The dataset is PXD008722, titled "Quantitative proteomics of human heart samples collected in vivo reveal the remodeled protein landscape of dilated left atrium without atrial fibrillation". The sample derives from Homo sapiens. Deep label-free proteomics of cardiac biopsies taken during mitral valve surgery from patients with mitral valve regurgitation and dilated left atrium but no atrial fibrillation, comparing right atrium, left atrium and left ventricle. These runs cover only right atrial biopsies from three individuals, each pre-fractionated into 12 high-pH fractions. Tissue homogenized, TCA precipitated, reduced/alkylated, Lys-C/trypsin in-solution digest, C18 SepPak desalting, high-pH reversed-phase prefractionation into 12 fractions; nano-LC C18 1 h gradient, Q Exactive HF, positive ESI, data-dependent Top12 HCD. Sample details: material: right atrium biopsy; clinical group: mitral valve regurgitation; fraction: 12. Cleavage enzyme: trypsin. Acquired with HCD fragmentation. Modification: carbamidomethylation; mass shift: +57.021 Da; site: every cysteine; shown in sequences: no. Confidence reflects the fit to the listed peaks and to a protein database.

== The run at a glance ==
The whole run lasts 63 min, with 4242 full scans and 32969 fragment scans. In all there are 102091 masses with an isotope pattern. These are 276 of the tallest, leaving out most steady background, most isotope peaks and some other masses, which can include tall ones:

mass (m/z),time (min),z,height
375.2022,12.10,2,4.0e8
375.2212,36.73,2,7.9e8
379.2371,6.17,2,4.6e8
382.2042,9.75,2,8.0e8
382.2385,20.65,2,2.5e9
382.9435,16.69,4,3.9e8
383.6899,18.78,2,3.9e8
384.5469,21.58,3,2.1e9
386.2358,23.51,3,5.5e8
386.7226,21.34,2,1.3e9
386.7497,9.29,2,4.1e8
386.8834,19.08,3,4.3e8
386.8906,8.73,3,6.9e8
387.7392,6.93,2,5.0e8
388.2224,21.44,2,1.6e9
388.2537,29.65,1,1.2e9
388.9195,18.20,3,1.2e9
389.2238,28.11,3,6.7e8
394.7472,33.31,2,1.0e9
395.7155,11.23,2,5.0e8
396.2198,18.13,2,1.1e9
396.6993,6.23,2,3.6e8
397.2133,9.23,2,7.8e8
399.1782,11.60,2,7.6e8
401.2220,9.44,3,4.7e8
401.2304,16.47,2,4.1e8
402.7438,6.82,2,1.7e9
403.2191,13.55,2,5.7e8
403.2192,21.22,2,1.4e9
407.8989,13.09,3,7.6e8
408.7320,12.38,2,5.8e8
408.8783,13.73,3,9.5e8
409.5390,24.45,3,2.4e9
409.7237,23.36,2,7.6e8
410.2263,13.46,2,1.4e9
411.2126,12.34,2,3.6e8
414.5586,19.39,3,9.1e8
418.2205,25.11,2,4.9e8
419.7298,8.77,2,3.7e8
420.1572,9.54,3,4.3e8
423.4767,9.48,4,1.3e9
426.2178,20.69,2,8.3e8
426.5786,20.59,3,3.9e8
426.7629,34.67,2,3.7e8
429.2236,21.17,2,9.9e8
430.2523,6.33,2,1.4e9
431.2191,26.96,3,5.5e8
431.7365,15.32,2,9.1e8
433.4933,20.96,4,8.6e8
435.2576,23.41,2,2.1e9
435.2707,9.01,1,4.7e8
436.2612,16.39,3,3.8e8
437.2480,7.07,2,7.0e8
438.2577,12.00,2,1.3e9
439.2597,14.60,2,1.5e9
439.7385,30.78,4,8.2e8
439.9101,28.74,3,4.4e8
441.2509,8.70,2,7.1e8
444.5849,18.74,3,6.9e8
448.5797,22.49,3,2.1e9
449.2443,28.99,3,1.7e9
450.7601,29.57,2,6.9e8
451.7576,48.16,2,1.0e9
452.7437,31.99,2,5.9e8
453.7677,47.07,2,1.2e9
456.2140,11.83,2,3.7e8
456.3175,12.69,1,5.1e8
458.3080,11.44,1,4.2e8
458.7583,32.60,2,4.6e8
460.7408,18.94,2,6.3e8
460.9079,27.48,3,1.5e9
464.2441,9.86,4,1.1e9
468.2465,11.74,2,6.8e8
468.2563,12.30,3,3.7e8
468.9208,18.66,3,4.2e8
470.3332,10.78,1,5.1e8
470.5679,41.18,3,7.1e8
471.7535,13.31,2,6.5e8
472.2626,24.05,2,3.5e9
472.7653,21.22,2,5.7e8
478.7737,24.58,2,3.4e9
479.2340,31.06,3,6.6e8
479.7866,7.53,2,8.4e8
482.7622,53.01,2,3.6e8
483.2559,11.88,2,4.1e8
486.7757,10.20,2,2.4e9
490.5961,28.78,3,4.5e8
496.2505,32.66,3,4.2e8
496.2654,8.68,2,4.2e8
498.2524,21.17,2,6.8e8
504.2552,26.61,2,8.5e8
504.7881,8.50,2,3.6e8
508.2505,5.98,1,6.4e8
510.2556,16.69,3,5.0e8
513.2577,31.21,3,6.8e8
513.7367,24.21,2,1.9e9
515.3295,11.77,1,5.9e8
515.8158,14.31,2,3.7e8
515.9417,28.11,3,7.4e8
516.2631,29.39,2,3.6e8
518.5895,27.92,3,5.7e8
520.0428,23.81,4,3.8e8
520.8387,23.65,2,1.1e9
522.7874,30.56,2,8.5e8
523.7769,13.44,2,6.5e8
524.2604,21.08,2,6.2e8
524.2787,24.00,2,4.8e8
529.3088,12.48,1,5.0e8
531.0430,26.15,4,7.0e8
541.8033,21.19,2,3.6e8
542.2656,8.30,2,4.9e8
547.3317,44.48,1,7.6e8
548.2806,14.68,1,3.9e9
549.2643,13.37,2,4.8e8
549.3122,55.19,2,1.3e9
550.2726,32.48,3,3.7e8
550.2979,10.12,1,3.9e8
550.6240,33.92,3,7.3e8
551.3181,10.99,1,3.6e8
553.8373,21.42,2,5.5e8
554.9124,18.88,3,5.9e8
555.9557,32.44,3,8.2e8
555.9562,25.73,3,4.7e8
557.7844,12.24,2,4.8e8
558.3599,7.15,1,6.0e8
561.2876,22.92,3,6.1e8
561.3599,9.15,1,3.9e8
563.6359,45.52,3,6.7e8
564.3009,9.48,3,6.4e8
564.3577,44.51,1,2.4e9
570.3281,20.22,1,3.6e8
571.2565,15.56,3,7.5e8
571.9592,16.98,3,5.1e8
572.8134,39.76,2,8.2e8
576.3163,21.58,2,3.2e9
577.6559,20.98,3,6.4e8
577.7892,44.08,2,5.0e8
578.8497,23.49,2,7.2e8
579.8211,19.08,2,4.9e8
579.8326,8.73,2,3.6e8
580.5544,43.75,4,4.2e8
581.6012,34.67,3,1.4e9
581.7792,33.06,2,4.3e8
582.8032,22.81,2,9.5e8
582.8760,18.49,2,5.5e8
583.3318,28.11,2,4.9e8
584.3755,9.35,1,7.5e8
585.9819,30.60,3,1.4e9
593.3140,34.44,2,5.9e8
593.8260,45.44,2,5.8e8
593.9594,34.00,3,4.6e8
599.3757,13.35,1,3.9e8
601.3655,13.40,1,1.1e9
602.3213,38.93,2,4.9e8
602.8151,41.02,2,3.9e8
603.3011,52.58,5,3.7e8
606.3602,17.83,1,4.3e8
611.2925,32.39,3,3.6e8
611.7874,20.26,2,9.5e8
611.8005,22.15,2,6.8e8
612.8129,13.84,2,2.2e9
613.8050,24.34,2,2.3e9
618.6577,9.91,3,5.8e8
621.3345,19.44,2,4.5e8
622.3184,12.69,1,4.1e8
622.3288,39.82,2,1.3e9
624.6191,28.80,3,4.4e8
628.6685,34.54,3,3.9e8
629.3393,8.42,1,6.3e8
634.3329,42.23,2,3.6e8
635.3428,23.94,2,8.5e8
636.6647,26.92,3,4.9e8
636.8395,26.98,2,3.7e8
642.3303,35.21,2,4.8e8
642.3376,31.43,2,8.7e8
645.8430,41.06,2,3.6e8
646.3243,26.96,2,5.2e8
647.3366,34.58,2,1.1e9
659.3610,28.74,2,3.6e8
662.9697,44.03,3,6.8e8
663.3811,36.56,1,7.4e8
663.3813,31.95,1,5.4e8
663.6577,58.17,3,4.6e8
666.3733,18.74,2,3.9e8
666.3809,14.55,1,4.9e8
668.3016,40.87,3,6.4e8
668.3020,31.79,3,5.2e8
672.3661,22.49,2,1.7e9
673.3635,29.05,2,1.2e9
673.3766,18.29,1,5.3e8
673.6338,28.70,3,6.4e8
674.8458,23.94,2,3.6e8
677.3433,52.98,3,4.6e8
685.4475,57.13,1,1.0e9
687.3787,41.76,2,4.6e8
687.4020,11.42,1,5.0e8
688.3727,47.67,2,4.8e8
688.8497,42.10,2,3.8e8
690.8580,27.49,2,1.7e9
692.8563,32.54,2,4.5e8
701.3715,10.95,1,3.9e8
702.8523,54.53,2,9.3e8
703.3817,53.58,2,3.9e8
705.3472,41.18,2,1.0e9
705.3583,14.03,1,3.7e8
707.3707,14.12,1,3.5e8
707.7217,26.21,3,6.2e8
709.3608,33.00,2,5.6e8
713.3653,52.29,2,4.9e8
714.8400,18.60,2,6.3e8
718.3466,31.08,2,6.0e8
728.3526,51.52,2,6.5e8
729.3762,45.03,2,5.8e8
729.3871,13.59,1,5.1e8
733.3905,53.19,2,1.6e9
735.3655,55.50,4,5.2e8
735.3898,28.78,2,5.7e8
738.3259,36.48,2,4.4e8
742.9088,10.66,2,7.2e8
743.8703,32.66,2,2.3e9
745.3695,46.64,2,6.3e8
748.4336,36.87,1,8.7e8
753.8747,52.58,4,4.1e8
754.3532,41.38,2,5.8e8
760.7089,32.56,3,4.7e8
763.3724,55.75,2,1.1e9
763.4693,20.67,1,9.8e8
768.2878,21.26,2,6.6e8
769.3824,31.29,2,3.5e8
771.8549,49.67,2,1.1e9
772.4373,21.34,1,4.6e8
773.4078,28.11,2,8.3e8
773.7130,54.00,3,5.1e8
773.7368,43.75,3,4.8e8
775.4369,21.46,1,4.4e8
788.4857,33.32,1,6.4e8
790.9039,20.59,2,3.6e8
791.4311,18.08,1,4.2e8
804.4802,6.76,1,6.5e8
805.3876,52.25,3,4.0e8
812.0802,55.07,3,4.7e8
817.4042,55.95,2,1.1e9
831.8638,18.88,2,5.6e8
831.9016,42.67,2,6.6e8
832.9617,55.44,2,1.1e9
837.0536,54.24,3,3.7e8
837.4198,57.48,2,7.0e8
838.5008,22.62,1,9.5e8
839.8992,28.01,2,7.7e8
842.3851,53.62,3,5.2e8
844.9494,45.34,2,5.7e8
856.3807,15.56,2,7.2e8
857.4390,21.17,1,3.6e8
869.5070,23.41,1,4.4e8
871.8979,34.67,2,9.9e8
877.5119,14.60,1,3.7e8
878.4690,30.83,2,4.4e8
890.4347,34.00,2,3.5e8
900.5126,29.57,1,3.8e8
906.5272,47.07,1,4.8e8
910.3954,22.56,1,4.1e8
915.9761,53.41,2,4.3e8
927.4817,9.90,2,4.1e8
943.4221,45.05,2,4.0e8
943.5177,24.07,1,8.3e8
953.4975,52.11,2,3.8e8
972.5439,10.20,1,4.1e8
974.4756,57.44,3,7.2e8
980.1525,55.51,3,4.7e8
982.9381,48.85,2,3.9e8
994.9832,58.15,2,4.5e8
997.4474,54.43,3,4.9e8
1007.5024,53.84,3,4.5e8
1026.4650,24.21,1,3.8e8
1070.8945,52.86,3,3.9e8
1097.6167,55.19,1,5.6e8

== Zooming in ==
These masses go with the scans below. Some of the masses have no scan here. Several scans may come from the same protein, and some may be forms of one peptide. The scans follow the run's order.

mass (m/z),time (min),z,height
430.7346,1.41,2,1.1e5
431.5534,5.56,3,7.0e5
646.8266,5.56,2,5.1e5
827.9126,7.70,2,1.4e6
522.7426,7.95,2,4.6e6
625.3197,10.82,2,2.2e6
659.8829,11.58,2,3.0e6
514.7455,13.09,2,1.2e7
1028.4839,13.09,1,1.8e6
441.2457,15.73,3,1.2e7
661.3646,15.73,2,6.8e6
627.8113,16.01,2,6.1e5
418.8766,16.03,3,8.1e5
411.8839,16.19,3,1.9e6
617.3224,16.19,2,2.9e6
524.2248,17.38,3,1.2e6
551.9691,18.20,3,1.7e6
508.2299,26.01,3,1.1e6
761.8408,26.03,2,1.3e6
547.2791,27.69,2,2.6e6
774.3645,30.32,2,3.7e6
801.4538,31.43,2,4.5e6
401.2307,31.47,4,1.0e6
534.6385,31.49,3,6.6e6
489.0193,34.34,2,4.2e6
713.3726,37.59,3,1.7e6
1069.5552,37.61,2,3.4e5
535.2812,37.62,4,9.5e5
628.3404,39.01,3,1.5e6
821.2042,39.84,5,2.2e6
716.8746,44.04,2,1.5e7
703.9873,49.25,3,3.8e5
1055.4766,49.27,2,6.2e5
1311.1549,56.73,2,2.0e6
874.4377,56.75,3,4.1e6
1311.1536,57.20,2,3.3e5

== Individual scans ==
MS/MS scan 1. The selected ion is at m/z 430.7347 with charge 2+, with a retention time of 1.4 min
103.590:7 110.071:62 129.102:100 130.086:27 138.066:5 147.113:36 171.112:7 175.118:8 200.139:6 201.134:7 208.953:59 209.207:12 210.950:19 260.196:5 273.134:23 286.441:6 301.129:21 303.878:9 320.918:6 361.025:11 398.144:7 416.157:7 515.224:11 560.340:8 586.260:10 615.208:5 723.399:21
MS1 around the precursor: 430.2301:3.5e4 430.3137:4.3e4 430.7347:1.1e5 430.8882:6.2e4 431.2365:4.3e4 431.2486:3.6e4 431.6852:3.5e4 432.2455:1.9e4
Matched peaks: Imm-H 110.071, y1-H2O 129.102, y1-NH3 130.086, y1 147.113, internal VA 171.112, internal AK 200.139, a2 273.134, b2 301.129, b3-H2O 398.144, b3 416.157, b4 515.224, y5 560.340, b5 586.260, y6 723.399
Peptide candidates:
1. HYDVAKK - 0.99
Source protein: PDZ domain-containing protein GIPC2 (GIPC2, Q8TF65)

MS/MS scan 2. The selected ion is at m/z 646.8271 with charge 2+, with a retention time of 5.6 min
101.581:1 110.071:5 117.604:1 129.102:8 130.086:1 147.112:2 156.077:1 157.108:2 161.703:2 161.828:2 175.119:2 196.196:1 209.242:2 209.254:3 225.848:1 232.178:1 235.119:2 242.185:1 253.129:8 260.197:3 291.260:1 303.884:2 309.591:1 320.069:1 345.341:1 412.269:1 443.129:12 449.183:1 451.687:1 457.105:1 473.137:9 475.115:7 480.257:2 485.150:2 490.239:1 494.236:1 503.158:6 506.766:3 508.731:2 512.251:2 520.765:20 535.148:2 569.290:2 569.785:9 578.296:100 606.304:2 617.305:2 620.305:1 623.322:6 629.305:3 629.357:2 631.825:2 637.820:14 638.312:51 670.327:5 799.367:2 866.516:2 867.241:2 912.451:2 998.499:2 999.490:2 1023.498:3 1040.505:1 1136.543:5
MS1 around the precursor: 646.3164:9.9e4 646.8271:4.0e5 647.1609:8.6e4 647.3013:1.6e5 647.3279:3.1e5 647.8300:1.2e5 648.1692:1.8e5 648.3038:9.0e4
Matched peaks: Imm-H 110.071, y1 156.077, y2-H2O 235.119, y2 253.129, b9-NH3++ 512.251, b9++ 520.765, b10++ 569.290, b5-NH3 606.304, b5 623.322, precursor-H2O++ 637.820, precursor-NH3++ 638.312, y6 670.327, y7 799.367, y8 912.451, b9-NH3 1023.498, y10 1136.543
Peptide candidates:
1. RSHLESSSRPH - 0.99
Source protein: Uridine-cytidine kinase 1 (UCK1, Q9HA47)

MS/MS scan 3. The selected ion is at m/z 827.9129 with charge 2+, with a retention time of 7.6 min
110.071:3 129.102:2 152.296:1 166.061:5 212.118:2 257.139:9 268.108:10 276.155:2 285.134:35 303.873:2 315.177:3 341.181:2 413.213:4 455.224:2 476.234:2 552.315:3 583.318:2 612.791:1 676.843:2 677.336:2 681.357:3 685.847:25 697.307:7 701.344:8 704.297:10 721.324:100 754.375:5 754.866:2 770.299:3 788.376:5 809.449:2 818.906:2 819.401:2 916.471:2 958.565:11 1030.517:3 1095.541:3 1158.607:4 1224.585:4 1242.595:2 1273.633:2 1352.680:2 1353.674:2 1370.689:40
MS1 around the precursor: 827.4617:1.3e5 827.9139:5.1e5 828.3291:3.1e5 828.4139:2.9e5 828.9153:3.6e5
Matched peaks: Imm-H 110.071, y1-H2O 129.102, a2 257.139, y2 276.155, b2 285.134, internal PDK 341.181, internal PDKN 455.224, y4 476.234, internal PDKNK 583.318, y12-H2O++ 676.843, y12-NH3++ 677.336, y12++ 685.847, y6 701.344, y13++ 754.375, y7 788.376, precursor-H2O++ 818.906, precursor-NH3++ 819.401, y8 916.471, y9 1030.517, y10 1158.607, y11 1273.633, y12-H2O 1352.680, y12-H2O 13C 1353.674, y12 1370.689
Peptide candidates:
1. FHPDKNKSPQAEEK - 0.99
Source protein: DnaJ homolog subfamily B member 4 (DNAJB4, Q9UDY4)

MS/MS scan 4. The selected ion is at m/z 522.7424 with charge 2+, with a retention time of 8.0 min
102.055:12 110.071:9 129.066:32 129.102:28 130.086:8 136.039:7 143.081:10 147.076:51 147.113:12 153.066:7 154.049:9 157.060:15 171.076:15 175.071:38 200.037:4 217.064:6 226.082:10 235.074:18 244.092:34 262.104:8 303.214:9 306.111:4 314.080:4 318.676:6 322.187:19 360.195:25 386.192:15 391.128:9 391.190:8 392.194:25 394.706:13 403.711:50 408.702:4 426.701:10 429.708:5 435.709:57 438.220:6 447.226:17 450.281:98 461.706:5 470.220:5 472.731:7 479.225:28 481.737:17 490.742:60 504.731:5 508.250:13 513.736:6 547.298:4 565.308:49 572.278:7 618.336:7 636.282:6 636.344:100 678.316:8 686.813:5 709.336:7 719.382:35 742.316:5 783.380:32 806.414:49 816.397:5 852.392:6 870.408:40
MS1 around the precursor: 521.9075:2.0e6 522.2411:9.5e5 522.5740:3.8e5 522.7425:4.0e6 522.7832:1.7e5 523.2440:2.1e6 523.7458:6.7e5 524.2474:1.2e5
Matched peaks: y1-H2O 129.102, y1-NH3 130.086, a2 147.076, y1 147.113, b2-H2O 157.060, b2 175.071, internal SM(ox)-H2O 217.064, internal SM(ox) 235.074, b3-H2O 244.092, b3 262.104, y2 303.214, internal SM(ox)A 306.111, y5++ 318.676, y6-CH4SO++ 360.195, b4-H2O 391.128, y6++ 392.194, y7-CH4SO++ 403.711, y7-H2O++ 426.701, y7++ 435.709, y8-CH4SO++ 447.226, y3 450.281, y8-H2O++ 470.220, y8++ 479.225, precursor-CH4SO++ 490.742, precursor-H2O++ 513.736, y4-H2O 547.298, y4 565.308, y5-H2O 618.336, y5 636.344, y6-CH4SO 719.382, y6 783.380, y7-CH4SO 806.414, y7 870.408
Peptide candidates:
1. SSSM(ox)ADFRK - 0.99
Source protein: NAD-dependent protein deacylase sirtuin-5, mitochondrial (SIRT5, Q9NXA8)

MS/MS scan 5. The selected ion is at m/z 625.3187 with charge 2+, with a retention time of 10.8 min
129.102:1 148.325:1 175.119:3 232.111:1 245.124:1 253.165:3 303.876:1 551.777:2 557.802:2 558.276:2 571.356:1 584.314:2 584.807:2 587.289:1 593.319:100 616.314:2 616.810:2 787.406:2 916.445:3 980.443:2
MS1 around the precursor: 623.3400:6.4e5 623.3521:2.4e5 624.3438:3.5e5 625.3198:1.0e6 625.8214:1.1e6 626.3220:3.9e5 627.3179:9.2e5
Matched peaks: y1 175.119, y2-NH3 245.124, b2-NH3 253.165, y5-CH4SO 587.289, precursor-CH4SO++ 593.319, precursor-H2O++ 616.314, precursor-NH3++ 616.810, y7-CH4SO 787.406, y8-CH4SO 916.445, y8 980.443
Peptide candidates:
1. IRESLM(ox)NQSR - 0.60
Source protein: COMM domain-containing protein 1 (COMMD1, Q8N668), if the peptide is right

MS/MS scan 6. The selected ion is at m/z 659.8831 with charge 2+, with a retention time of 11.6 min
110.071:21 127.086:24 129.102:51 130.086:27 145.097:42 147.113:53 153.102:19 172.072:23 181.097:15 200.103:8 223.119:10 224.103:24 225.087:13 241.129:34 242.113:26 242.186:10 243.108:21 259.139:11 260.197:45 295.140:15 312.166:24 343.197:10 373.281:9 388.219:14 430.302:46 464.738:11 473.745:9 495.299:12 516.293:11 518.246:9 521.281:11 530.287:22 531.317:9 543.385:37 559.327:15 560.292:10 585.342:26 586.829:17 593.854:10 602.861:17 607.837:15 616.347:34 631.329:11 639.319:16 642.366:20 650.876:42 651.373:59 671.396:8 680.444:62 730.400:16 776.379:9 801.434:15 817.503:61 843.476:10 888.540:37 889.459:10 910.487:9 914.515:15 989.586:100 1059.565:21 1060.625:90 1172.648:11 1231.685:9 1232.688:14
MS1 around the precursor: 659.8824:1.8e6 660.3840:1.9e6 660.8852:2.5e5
Matched peaks: nothing assigned
Peptide candidates: none found

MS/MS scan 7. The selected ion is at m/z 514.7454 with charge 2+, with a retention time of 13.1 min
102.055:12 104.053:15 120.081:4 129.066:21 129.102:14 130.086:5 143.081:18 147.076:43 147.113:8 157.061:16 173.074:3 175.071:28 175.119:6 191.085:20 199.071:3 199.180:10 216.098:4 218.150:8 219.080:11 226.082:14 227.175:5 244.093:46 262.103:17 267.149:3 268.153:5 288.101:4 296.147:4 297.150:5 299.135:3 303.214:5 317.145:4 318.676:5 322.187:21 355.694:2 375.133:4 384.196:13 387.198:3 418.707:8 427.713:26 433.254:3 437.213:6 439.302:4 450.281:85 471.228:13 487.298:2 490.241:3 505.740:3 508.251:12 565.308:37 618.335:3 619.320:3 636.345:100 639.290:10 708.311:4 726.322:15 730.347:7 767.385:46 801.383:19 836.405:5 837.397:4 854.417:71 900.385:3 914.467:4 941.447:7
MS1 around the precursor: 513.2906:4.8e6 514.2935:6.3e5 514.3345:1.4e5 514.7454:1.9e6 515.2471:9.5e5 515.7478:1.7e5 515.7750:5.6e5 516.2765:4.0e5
Relative to scan 4, this peptide measures about 15.99 Da lighter. The peaks in common include scan 4's b2, b3, y1, y2, y3, y4, y5 and y5++. Moved by the same mass, divided by the ion's charge: scan 4's y6 to 767.385, y6++ to 384.196, y7 to 854.417, y7++ to 427.713, y8++ to 471.228.
Matched peaks: Imm-M 104.053, Imm-F 120.081, y1-H2O 129.102, y1-NH3 130.086, a2 147.076, y1 147.113, b2-H2O 157.061, b2 175.071, internal SM-CO 191.085, internal SM 219.080, b3-H2O 244.093, b3 262.103, y2 303.214, y5++ 318.676, b4-H2O 375.133, y6++ 384.196, y7-H2O++ 418.707, y7++ 427.713, y3-NH3 433.254, y3 450.281, y8++ 471.228, internal ADFR 490.241, precursor-H2O++ 505.740, y4 565.308, y5-H2O 618.335, y5-NH3 619.320, y5 636.345, y6 767.385, y7-H2O 836.405, y7-NH3 837.397, y7 854.417, y8 941.447
Peptide candidates:
1. SSSMADFRK - 0.99
Source protein: NAD-dependent protein deacylase sirtuin-5, mitochondrial (SIRT5, Q9NXA8)

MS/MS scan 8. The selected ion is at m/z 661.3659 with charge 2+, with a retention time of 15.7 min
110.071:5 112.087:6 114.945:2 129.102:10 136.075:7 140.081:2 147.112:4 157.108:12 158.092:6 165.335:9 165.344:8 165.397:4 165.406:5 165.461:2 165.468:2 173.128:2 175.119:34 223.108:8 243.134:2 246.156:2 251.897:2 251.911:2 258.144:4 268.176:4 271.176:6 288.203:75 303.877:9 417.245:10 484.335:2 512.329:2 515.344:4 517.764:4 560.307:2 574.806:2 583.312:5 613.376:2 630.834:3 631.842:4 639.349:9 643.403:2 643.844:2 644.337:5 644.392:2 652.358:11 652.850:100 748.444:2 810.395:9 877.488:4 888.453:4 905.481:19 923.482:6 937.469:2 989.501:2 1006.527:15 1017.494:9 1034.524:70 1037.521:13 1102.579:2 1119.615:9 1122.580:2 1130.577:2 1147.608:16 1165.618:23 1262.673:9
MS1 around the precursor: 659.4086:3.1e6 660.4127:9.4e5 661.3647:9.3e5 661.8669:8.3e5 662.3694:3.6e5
Matched peaks: Imm-R-NH3 112.087, Imm-Y 136.075, y1-H2O 157.108, y1-NH3 158.092, y1 175.119, internal EL 243.134, b2-NH3 268.176, y2-NH3 271.176, y2 288.203, y3 417.245, a4 484.335, b4 512.329, b8++ 517.764, y9++ 583.312, b5 613.376, precursor-H2O++ 652.358, precursor-NH3++ 652.850, y6 810.395, a7 877.488, b7-NH3 888.453, b7 905.481, y7 923.482, a8 1006.527, b8-NH3 1017.494, b8 1034.524, y8 1037.521, a9 1119.615, b9-NH3 1130.577, b9 1147.608, y9 1165.618
Peptide candidates:
1. RKNITYEELR - 0.99
Source protein: OCIA domain-containing protein 1 (OCIAD1, Q9NX40)

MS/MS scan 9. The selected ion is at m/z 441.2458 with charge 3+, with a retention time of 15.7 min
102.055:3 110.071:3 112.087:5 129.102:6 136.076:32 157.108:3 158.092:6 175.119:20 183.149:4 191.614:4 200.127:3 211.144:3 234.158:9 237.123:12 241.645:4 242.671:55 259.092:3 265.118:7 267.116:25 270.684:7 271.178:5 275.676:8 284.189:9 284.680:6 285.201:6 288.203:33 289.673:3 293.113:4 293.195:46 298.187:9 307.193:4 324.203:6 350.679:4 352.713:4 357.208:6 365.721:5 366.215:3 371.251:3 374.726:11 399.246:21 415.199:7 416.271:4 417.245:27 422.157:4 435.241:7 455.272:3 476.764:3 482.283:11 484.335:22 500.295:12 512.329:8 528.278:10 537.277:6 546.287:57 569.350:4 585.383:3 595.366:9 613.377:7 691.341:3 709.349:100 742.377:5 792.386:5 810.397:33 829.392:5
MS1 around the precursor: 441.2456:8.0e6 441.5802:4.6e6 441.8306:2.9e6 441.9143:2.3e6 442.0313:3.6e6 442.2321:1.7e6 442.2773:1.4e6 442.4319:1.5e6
Same neutral mass as scan 8, at another charge and at about the same time. The peaks in common include that scan's b4, b5, y1, y2, y3 and y6.
Matched peaks: Imm-E 102.055, Imm-R-NH3 112.087, Imm-Y 136.076, y1-H2O 157.108, y1-NH3 158.092, y1 175.119, b3-NH3++ 191.614, b3++ 200.127, internal TY-CO 237.123, internal EE 259.092, internal TY 265.118, y2-NH3 271.178, b2 285.201, y2 288.203, internal YE 293.113, b5-H2O++ 298.187, b5++ 307.193, a3 371.251, b3 399.246, y3 417.245, internal YEE 422.157, precursor-H2O+++ 435.241, a4 484.335, b4 512.329, y4-H2O 528.278, y4 546.287, a5 585.383, b5-H2O 595.366, b5 613.377, y5-H2O 691.341, y5 709.349, y6-H2O 792.386, y6 810.397
Peptide candidates:
1. RKNITYEELR - 0.99
Source protein: OCIA domain-containing protein 1 (OCIAD1, Q9NX40)

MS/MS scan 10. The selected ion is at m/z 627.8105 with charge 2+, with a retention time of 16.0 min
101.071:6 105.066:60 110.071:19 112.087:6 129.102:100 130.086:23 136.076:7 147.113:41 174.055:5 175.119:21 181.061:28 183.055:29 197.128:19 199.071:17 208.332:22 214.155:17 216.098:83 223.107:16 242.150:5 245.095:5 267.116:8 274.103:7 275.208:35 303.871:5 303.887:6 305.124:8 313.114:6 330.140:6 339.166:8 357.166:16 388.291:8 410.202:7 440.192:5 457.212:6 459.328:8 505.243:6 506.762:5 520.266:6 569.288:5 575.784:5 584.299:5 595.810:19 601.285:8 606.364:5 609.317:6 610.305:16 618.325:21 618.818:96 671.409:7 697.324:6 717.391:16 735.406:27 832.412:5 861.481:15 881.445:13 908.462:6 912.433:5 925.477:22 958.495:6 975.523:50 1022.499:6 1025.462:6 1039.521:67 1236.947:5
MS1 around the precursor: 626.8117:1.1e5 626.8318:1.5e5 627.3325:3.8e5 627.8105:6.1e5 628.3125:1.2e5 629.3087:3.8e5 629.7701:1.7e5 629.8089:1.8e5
Matched peaks: Imm-Q 101.071, y1-H2O 129.102, y1-NH3 130.086, y1 147.113, b2-NH3 199.071, b2 216.098, y2 275.208, b3-NH3 313.114, b3 330.140, y3 388.291, y4 459.328, y8++ 520.266, y9-NH3++ 575.784, y9++ 584.299, precursor-CH4SO++ 595.810, y5 606.364, y6-CH4SO 671.409, y6-H2O 717.391, y6 735.406, y7-CH4SO 861.481, y7-NH3 908.462, y7 925.477, y8-CH4SO 975.523, y8-NH3 1022.499, y8 1039.521
Peptide candidates:
1. SQNW(kyn)EM(ox)AIKK - 0.90
Source protein: Peptidyl-prolyl cis-trans isomerase D (PPID, Q08752)

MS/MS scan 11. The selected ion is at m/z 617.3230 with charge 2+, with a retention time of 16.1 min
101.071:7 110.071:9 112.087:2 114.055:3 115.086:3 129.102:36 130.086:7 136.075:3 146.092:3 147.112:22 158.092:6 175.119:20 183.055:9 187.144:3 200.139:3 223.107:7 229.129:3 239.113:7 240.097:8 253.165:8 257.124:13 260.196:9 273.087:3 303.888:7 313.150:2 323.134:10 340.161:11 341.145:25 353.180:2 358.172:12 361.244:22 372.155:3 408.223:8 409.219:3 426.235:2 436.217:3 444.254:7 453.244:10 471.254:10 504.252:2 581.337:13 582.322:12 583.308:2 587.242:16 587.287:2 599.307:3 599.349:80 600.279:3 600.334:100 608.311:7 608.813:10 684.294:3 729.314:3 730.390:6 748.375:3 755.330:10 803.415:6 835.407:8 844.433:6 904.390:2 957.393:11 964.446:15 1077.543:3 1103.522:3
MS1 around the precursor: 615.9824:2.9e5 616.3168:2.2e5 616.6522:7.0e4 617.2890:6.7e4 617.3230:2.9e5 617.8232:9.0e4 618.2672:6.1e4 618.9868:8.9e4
Matched peaks: Imm-Q 101.071, Imm-R-NH3 112.087, y1-NH3 158.092, y1 175.119, b2-NH3 253.165, y4 504.252, b5-H2O 581.337, b5-NH3 582.322, b5 599.349, precursor-H2O++ 608.311, precursor-NH3++ 608.813, b6 730.390, y6 748.375, y7 835.407, b7 844.433, y8 964.446, y9-NH3 1103.522
Peptide candidates:
1. IRESLMNQSR - 0.99
Source protein: COMM domain-containing protein 1 (COMMD1, Q8N668)

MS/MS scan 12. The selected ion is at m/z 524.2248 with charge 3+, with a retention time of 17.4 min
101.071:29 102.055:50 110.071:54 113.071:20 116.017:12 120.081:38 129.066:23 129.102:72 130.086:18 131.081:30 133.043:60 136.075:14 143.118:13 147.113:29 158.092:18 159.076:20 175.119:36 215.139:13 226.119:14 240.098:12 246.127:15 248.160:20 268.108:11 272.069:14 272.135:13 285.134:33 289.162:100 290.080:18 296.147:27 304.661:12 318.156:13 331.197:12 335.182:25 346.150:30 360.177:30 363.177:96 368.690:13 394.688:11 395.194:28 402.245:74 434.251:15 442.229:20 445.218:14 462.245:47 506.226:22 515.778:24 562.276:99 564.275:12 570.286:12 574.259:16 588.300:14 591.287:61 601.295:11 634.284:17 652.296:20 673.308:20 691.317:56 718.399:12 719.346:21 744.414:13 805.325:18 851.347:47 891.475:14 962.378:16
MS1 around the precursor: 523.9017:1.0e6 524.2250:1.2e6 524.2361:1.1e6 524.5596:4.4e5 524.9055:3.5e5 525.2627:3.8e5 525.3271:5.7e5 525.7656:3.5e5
Matched peaks: Imm-Q 101.071, Imm-E 102.055, Imm-H 110.071, Imm-F 120.081, y1-H2O 129.102, y1-NH3 130.086, a2 131.081, y1 147.113, b2 159.076, y2 248.160, y3-CH4SO 331.197, y3 395.194, y4-NH3 506.226, y5-CH4SO 588.300, y5-H2O 634.284, y5 652.296, b7 805.325
Peptide candidates:
1. GTFHW(diox)SGNEQM(ox)TK - 0.65
Source protein: Methionine adenosyltransferase 2 subunit beta (MAT2B, Q9NZL9), if the peptide is right

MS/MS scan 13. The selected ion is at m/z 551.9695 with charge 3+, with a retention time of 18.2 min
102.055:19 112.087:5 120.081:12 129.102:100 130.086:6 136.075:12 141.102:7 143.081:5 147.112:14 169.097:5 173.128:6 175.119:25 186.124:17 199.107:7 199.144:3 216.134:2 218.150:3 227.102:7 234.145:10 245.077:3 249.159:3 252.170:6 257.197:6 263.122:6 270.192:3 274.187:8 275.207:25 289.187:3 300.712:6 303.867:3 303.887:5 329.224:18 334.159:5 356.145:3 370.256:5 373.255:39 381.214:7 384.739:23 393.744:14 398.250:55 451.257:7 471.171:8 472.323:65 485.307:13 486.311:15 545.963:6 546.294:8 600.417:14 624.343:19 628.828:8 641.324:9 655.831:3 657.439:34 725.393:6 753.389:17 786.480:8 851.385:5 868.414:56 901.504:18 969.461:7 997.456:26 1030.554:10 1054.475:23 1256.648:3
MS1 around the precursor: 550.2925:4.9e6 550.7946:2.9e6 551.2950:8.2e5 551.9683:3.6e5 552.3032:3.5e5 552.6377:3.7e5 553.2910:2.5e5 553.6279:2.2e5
Matched peaks: Imm-E 102.055, Imm-R-NH3 112.087, y1 175.119, internal GK 186.124, internal PE-CO 199.107, internal VV 199.144, internal PE 227.102, internal ED 245.077, b2 270.192, y2 274.187, y5++ 300.712, y6++ 329.224, internal PEE 356.145, a3 370.256, y3 373.255, y7-H2O++ 384.739, y7++ 393.744, b3 398.250, y8++ 451.257, internal PEED 471.171, y4 472.323, precursor-H2O+++ 545.963, precursor-NH3+++ 546.294, y5 600.417, b5 624.343, y11++ 628.828, b11++ 641.324, y6 657.439, a6 725.393, b6 753.389, y7 786.480, b7-NH3 851.385, b7 868.414, y8 901.504, a8 969.461, b8 997.456, y9 1030.554, b9 1054.475, y11 1256.648
Peptide candidates:
1. RIQPEEDEGKVVVR - 0.99
Source protein: Isoform 2 of Tensin-1 (TNS1, Q9HBL0-1)

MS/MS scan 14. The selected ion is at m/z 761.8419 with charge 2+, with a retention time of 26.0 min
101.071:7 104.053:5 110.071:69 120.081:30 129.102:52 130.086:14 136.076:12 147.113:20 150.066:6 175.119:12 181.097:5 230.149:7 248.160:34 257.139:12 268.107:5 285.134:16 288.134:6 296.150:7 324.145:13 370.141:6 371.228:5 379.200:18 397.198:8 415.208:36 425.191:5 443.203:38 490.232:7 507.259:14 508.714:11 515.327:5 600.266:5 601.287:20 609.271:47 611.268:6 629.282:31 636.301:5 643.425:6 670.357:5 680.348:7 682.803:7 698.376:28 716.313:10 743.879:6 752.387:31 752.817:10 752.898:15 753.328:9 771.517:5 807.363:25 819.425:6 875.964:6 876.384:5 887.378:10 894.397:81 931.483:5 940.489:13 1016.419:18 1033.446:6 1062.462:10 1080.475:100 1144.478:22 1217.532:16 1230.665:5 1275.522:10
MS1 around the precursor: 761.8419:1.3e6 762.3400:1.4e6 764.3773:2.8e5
Matched peaks: Imm-Q 101.071, Imm-M 104.053, Imm-H 110.071, Imm-F 120.081, y1-H2O 129.102, y1-NH3 130.086, y1 147.113, y2-H2O 230.149, y2 248.160, internal FH-CO 257.139, internal FH 285.134, b3-H2O 288.134, internal HW-CO 296.150, internal HW 324.145, y3 379.200, a4 415.208, b4-H2O 425.191, b4 443.203, y4-NH3 490.232, y4 507.259, b9++ 508.714, y10-H2O++ 600.266, a5 601.287, y10++ 609.271, b5-H2O 611.268, b5 629.282, y5 636.301, y11++ 682.803, b6 716.313, precursor-NH3++ 753.328, y7 807.363, y8-H2O 876.384, b8 887.378, y8 894.397, b9 1016.419, y9-H2O 1062.462, y9 1080.475, b10 1144.478, y10 1217.532, b11 1275.522
Peptide candidates:
1. GTFHWSGNEQMTK - 0.99
Source protein: Methionine adenosyltransferase 2 subunit beta (MAT2B, Q9NZL9)

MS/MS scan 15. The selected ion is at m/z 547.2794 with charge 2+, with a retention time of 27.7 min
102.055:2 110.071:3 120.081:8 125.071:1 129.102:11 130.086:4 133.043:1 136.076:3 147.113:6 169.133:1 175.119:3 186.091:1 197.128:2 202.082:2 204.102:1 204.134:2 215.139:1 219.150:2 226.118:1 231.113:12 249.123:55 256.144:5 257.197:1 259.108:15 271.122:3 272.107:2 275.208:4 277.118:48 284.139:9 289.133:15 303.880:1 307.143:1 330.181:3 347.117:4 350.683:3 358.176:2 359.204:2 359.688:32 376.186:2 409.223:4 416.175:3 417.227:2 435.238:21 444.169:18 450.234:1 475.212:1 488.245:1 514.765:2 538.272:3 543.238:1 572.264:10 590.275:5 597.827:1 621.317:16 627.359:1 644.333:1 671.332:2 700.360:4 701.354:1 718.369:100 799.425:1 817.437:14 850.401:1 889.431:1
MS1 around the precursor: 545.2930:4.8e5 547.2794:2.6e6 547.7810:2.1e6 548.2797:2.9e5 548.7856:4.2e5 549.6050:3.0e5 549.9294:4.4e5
Matched peaks: a1 102.055, Imm-F 120.081, y1-H2O 129.102, y1-NH3 130.086, Imm-C(cam) 133.043, y1 147.113, internal VP-CO 169.133, internal VP 197.128, a2 249.123, internal PW-CO 256.144, y2-H2O 257.197, b2-H2O 259.108, y2 275.208, b2 277.118, internal PW 284.139, internal CK 289.133, internal WC 347.117, b3-H2O 358.176, y5++ 359.688, b3 376.186, y6++ 409.223, y3-H2O 417.227, y3 435.238, internal PWC 444.169, internal WCK 475.212, precursor-H2O++ 538.272, internal VPWC 543.238, internal PWCK 572.264, y4 621.317, y5 718.369, y6 817.437
Peptide candidates:
1. EFVPWCKK - 0.99
Source protein: Coenzyme Q-binding protein COQ10 homolog A, mitochondrial (COQ10A, Q96MF6)

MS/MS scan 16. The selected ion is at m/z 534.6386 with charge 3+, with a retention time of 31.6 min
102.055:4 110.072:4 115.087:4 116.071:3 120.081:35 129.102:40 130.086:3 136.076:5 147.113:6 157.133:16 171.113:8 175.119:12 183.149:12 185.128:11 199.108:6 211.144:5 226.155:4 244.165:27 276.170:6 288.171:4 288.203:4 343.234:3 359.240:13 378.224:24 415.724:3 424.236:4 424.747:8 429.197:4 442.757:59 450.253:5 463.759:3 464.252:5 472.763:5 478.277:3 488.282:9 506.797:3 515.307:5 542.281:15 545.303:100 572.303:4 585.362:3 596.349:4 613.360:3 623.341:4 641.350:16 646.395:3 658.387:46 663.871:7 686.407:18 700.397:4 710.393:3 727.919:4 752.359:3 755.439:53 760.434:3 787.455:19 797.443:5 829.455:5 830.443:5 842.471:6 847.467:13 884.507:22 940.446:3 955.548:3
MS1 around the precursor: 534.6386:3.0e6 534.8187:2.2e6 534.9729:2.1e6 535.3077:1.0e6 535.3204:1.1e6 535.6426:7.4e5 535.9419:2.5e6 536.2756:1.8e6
Matched peaks: Imm-E 102.055, Imm-F 120.081, internal AL-CO 157.133, internal LG 171.113, y1 175.119, internal PL-CO 183.149, internal AL 185.128, internal PL 211.144, b2 276.170, y2 288.203, y3 359.240, y7++ 378.224, b7-NH3++ 415.724, b7++ 424.236, b8-H2O++ 463.759, b8-NH3++ 464.252, b8++ 472.763, y4 488.282, y5 545.303, b5 646.395, y6 658.387, y12++ 663.871, y13++ 727.919, y7 755.439, b6 760.434, b7-H2O 829.455, b7-NH3 830.443, y8 842.471, b7 847.467
Peptide candidates:
1. FKKLENSPLGEALR - 0.99
Source protein: OCIA domain-containing protein 1 (OCIAD1, Q9NX40)

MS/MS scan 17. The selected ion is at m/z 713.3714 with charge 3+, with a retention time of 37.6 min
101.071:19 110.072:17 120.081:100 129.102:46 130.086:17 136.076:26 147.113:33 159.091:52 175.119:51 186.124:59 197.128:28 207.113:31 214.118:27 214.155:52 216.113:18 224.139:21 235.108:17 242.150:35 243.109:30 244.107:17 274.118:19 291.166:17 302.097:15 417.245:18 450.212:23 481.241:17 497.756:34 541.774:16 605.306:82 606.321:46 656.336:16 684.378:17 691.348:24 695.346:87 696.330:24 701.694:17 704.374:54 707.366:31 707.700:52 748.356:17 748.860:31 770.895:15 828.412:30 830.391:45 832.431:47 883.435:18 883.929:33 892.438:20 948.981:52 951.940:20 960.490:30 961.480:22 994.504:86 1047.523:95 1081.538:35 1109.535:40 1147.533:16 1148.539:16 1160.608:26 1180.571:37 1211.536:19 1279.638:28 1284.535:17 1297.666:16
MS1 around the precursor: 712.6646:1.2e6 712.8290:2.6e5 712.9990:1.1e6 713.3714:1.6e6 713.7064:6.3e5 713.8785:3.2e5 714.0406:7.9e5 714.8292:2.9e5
Matched peaks: a1 101.071, Imm-H 110.072, y1 175.119, a2 214.155, b2-H2O 224.139, b2 242.150, y3 417.245, b8-NH3++ 481.241, y5 605.306, y6 704.374, precursor-H2O+++ 707.366, precursor-NH3+++ 707.700, y13++ 770.895, y14++ 828.412, y7 832.431, y15-H2O++ 883.435, y15-NH3++ 883.929, y15++ 892.438, y16++ 948.981, y8 960.490, b8-NH3 961.480, y9 1047.523, y10 1160.608, y11 1297.666
Peptide candidates:
1. QLIQDKDHLSQQVGMLER - 0.99
Source protein: FYVE and coiled-coil domain-containing protein 1 (FYCO1, Q9BQS8)

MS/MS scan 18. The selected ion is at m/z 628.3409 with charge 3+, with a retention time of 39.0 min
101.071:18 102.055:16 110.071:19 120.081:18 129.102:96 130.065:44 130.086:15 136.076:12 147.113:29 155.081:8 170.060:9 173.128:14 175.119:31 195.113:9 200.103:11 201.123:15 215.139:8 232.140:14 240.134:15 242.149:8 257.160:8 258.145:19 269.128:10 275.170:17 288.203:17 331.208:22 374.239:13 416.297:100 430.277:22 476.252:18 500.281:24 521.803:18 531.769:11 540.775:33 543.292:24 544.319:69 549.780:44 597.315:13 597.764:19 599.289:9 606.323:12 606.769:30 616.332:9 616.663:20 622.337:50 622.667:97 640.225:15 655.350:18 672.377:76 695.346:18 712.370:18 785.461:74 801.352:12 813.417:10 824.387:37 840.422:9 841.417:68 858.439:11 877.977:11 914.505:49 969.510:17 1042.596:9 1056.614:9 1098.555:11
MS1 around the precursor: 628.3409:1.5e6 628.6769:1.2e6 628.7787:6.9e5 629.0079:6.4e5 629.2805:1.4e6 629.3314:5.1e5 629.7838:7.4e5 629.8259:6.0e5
Matched peaks: a1 101.071, Imm-E 102.055, y1 175.119, b2 200.103, y2 232.140, internal EK-H2O 240.134, internal LQ 242.149, internal EK 258.145, y3 331.208, y4 430.277, b8-H2O++ 476.252, y9++ 521.803, b9-H2O++ 540.775, y5 544.319, b9++ 549.780, b10-H2O++ 597.315, b5 599.289, b10++ 606.323, precursor-H2O+++ 622.337, precursor-NH3+++ 622.667, y6-NH3 655.350, y6 672.377, b6-NH3 695.346, b6 712.370, y7 785.461, a7 813.417, b7-NH3 824.387, b7 841.417, y15++ 877.977, y8 914.505, b8 969.510, y9 1042.596, b9 1098.555
Peptide candidates:
1. QANRELEKELQNVVGR - 0.99
Source protein: FYVE and coiled-coil domain-containing protein 1 (FYCO1, Q9BQS8)

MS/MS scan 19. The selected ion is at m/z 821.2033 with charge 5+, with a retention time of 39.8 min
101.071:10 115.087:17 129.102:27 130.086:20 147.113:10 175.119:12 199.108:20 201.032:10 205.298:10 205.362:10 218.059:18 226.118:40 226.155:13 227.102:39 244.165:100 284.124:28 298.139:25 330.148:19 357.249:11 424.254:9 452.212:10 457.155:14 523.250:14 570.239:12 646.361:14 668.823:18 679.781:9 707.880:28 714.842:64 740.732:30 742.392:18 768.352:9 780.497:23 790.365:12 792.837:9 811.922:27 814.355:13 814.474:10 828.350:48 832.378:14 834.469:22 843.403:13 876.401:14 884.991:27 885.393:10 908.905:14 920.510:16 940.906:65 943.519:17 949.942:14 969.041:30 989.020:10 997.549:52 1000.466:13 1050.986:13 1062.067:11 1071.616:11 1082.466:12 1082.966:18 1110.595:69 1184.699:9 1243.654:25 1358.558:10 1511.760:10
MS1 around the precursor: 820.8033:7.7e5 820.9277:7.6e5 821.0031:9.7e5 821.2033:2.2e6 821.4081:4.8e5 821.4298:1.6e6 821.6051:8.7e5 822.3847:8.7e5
Matched peaks: Imm-Q 101.071, y1-H2O 129.102, y1-NH3 130.086, y1 147.113, internal PE-CO 199.108, b2 218.059, internal PQ 226.118, y2-H2O 226.155, internal PE 227.102, y2 244.165, internal PEG 284.124, internal PEA 298.139, y3 357.249, internal PLNV 424.254, internal PQPE 452.212, internal PEAPQ 523.250, y18+++ 646.361, b12++ 679.781, y21+++ 740.732, y7 780.497, b14++ 792.837, b15++ 828.350, y15++ 834.469, y16++ 884.991, y17++ 920.510, b17++ 940.906, y18++ 969.041, y19++ 997.549, y20++ 1062.067, b20++ 1082.466, b20++ 13C 1082.966, y21++ 1110.595, b12 1358.558
Peptide candidates:
1. GCTM(ox)GPHCAEKLPEAPQPEGPATSSSLQEQKPLNVIPK at M+2 - 0.85
Source protein: Integrin beta-1-binding protein 2 (ITGB1BP2, Q9UKP3)

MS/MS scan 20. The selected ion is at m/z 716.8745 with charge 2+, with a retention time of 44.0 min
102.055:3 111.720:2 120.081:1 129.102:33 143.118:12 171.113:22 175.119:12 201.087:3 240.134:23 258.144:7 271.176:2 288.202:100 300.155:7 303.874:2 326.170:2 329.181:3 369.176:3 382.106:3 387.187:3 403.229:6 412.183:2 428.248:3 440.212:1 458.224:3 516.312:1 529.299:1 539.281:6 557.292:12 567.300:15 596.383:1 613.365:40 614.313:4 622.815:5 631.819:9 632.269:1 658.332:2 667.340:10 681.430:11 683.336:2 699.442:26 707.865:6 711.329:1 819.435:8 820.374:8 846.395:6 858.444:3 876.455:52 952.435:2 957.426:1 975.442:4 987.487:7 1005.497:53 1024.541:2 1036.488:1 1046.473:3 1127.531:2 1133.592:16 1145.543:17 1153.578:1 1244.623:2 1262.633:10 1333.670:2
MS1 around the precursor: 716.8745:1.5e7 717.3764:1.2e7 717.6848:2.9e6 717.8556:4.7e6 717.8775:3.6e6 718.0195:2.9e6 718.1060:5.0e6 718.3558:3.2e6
Matched peaks: Imm-E 102.055, y1 175.119, y2-NH3 271.176, y2 288.202, internal EAV 300.155, internal SQL 329.181, internal Q(deam)SQL 458.224, a5 529.299, b5-H2O 539.281, b5 557.292, y12-H2O++ 658.332, y12++ 667.340, precursor-H2O++ 707.865, b8 846.395, y8-H2O 858.444, y8 876.455, b9-H2O 957.426, b9 975.442, b10 1046.473, b11-H2O 1127.531, b11 1145.543, y12 1333.670
Peptide candidates:
1. VQ(deam)SQLSMAEAVLR - 0.80
2. VQSQ(deam)LSMAEAVLR - 0.15
The site of the modification is ambiguous.
Source protein: FYVE and coiled-coil domain-containing protein 1 (FYCO1, Q9BQS8)

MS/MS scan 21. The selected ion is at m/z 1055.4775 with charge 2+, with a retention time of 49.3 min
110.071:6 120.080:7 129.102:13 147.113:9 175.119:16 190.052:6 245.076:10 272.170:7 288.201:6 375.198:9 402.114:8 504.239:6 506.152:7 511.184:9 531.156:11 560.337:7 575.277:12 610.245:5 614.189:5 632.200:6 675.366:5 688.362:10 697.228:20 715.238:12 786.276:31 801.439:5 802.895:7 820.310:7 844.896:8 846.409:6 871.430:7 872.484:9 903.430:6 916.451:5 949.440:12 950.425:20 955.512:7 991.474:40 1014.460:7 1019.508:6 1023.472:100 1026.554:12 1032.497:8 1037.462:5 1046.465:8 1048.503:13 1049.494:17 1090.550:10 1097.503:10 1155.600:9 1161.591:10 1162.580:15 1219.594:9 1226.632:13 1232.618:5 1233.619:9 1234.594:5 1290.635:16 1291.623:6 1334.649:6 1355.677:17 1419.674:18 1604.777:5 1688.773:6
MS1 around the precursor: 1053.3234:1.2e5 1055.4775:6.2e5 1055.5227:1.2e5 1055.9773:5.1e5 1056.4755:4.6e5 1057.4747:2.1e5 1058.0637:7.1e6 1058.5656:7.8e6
Matched peaks: y1 175.119, b1 190.052, y3 375.198, y4 504.239, b4 506.152, y5 575.277, y6 688.362, y7 801.439, y15++ 802.895, b7 820.310, y16++ 846.409, y17-CH4SO++ 871.430, y8 872.484, y17++ 903.430, y9-CH4SO 955.512, y9 1019.508, precursor-CH4SO++ 1023.472, y10-CH4SO 1026.554, precursor-H2O++ 1046.465, y10 1090.550, y11-CH4SO 1155.600, y11 1219.594, y12-CH4SO 1226.632, y12 1290.635, y13-CH4SO 1355.677, y13 1419.674, y15 1604.777
Peptide candidates:
1. (ac)-M(ox)DNSGKEAEAM(ox)ALLAEAER - 0.99
Source protein: Alpha-soluble NSF attachment protein (NAPA, P54920)

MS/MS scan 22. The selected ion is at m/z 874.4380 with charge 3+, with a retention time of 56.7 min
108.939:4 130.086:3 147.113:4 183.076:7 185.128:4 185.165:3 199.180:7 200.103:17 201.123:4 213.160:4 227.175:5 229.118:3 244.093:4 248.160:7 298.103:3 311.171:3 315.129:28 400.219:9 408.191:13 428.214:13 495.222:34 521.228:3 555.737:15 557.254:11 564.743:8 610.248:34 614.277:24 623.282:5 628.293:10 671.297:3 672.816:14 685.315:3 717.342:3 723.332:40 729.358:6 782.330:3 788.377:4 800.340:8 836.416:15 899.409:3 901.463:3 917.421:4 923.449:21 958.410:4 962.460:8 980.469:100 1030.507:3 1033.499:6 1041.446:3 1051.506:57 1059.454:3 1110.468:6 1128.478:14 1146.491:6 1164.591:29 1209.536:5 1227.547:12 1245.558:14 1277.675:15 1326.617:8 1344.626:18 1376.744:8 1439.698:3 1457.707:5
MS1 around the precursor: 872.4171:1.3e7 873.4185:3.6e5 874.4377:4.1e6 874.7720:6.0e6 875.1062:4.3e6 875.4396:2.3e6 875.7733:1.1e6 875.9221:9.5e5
Matched peaks: y1-NH3 130.086, y1 147.113, b2-NH3 183.076, internal IA 185.128, internal VI-CO 185.165, internal II-CO 199.180, b2 200.103, internal SL 201.123, internal VI 213.160, internal II 227.175, internal DI 229.118, internal QD 244.093, y2 248.160, b3-NH3 298.103, b3 315.129, a4 400.219, y3 408.191, b4 428.214, y4 495.222, b5 557.254, y5 610.248, b6 628.293, b7 685.315, y6 723.332, b8-H2O 782.330, b8 800.340, y7 836.416, y8 923.449, b10 958.410, y9-H2O 962.460, y9 980.469, y10-H2O 1033.499, b11-H2O 1041.446, y10 1051.506, b11 1059.454, b12-H2O 1128.478, b12 1146.491, y11 1164.591, b13-H2O 1227.547, b13 1245.558, y12 1277.675, b14-H2O 1326.617, b14 1344.626, y13 1376.744, b15-H2O 1439.698, b15 1457.707
Peptide candidates:
1. AQDIEAGDGTTSVVIIAGSLLDSCTK - 0.99
Source protein: T-complex protein 1 subunit delta (CCT4, P50991)

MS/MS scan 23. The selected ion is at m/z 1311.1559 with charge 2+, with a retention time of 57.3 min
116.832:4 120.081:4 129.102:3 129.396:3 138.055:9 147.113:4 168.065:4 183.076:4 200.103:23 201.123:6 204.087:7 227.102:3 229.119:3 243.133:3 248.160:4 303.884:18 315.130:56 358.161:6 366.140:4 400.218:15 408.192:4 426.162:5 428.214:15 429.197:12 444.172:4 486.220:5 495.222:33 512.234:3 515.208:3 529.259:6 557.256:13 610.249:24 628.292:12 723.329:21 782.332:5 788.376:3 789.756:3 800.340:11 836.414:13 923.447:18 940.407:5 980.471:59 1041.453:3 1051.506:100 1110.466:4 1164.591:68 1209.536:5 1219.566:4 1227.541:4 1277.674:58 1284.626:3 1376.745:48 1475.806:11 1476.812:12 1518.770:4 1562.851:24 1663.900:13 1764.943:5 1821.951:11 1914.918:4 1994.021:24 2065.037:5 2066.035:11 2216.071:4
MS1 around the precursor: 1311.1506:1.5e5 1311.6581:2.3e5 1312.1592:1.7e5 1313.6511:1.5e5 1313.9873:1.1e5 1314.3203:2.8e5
The same neutral mass as scan 22, in a different charge state. The peaks in common include scan 22's y6, y7, y8, y9, y10, y11, y12 and y13.
Matched peaks: y1-H2O 129.102, y1 147.113, b2-NH3 183.076, b2 200.103, internal SL 201.123, internal DI 229.119, internal IE 243.133, y2 248.160, b3 315.130, internal DIE 358.161, a4 400.218, y3 408.192, b4 428.214, internal DIEA 429.197, internal QDIE 486.220, y4 495.222, a5 529.259, b5 557.256, y5 610.249, b6 628.292, y6 723.329, b8-H2O 782.332, b8 800.340, y7 836.414, y8 923.447, b10-H2O 940.407, y9 980.471, b11-H2O 1041.453, y10 1051.506, y11 1164.591, b13-H2O 1227.541, y12 1277.674, y13 1376.745, y14 1475.806, y14 13C 1476.812, y15 1562.851, y16 1663.900, y17 1764.943, y18 1821.951, y20 1994.021, y21 2065.037, y21 13C 2066.035
Peptide candidates:
1. AQDIEAGDGTTSVVIIAGSLLDSCTK - 0.99
Source protein: T-complex protein 1 subunit delta (CCT4, P50991)

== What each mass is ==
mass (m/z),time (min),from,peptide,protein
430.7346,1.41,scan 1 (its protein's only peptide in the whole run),HYDVAKK,GIPC2 (rests on one peptide)
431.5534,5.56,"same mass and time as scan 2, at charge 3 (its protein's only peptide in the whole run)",RSHLESSSRPH,UCK1 (rests on one peptide)
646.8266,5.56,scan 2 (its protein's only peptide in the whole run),RSHLESSSRPH,UCK1 (rests on one peptide)
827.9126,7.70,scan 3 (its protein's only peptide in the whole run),FHPDKNKSPQAEEK,DNAJB4 (rests on one peptide)
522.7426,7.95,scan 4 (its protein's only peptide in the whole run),SSSM(ox)ADFRK,SIRT5 (rests on one peptide)
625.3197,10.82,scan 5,IRESLM(ox)NQSR (uncertain),"COMMD1, if the peptide is right"
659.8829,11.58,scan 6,unknown,-
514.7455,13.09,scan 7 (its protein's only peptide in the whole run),SSSMADFRK,SIRT5 (rests on one peptide)
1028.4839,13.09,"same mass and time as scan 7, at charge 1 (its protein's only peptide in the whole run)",SSSMADFRK,SIRT5 (rests on one peptide)
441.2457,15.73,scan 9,RKNITYEELR,OCIAD1
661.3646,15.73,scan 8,RKNITYEELR,OCIAD1
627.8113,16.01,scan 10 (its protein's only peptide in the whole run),SQNW(kyn)EM(ox)AIKK,PPID (rests on one peptide)
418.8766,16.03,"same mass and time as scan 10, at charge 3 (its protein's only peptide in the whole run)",SQNW(kyn)EM(ox)AIKK,PPID (rests on one peptide)
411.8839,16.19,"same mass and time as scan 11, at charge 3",IRESLMNQSR,COMMD1
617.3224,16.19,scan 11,IRESLMNQSR,COMMD1
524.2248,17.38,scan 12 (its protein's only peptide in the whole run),GTFHW(diox)SGNEQM(ox)TK (uncertain),"MAT2B, if the peptide is right (rests on one peptide)"
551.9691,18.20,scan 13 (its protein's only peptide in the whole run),RIQPEEDEGKVVVR,TNS1 (rests on one peptide)
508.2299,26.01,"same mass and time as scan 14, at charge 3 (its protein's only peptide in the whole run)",GTFHWSGNEQMTK,MAT2B (rests on one peptide)
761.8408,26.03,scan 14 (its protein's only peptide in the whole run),GTFHWSGNEQMTK,MAT2B (rests on one peptide)
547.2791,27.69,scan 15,EFVPWCKK,COQ10A
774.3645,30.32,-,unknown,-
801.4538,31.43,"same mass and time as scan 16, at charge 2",FKKLENSPLGEALR,OCIAD1
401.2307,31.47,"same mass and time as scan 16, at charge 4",FKKLENSPLGEALR,OCIAD1
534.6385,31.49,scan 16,FKKLENSPLGEALR,OCIAD1
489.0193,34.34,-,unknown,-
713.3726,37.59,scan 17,QLIQDKDHLSQQVGMLER,FYCO1
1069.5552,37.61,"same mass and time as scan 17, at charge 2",QLIQDKDHLSQQVGMLER,FYCO1
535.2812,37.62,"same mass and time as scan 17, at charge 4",QLIQDKDHLSQQVGMLER,FYCO1
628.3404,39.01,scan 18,QANRELEKELQNVVGR,FYCO1
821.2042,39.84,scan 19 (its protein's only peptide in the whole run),GCTM(ox)GPHCAEKLPEAPQPEGPATSSSLQEQKPLNVIPK at M+2,ITGB1BP2 (rests on one peptide)
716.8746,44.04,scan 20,VQ(deam)SQLSMAEAVLR (site uncertain),FYCO1
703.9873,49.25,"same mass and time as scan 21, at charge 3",(ac)-M(ox)DNSGKEAEAM(ox)ALLAEAER,NAPA
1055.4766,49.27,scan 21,(ac)-M(ox)DNSGKEAEAM(ox)ALLAEAER,NAPA
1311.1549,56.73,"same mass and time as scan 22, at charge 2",AQDIEAGDGTTSVVIIAGSLLDSCTK,CCT4
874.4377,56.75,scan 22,AQDIEAGDGTTSVVIIAGSLLDSCTK,CCT4
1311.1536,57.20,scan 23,AQDIEAGDGTTSVVIIAGSLLDSCTK,CCT4

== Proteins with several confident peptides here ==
- Scans 8, 9 and 16: 2 peptides of OCIA domain-containing protein 1 (OCIAD1, Q9NX40). These scans cover residues 102-115 and 194-203 of its 245 residues.
- Scans 17, 18 and 20: 3 peptides of FYVE and coiled-coil domain-containing protein 1 (FYCO1, Q9BQS8). These scans cover residues 538-555, 616-631 and 809-821 of its 1478 residues.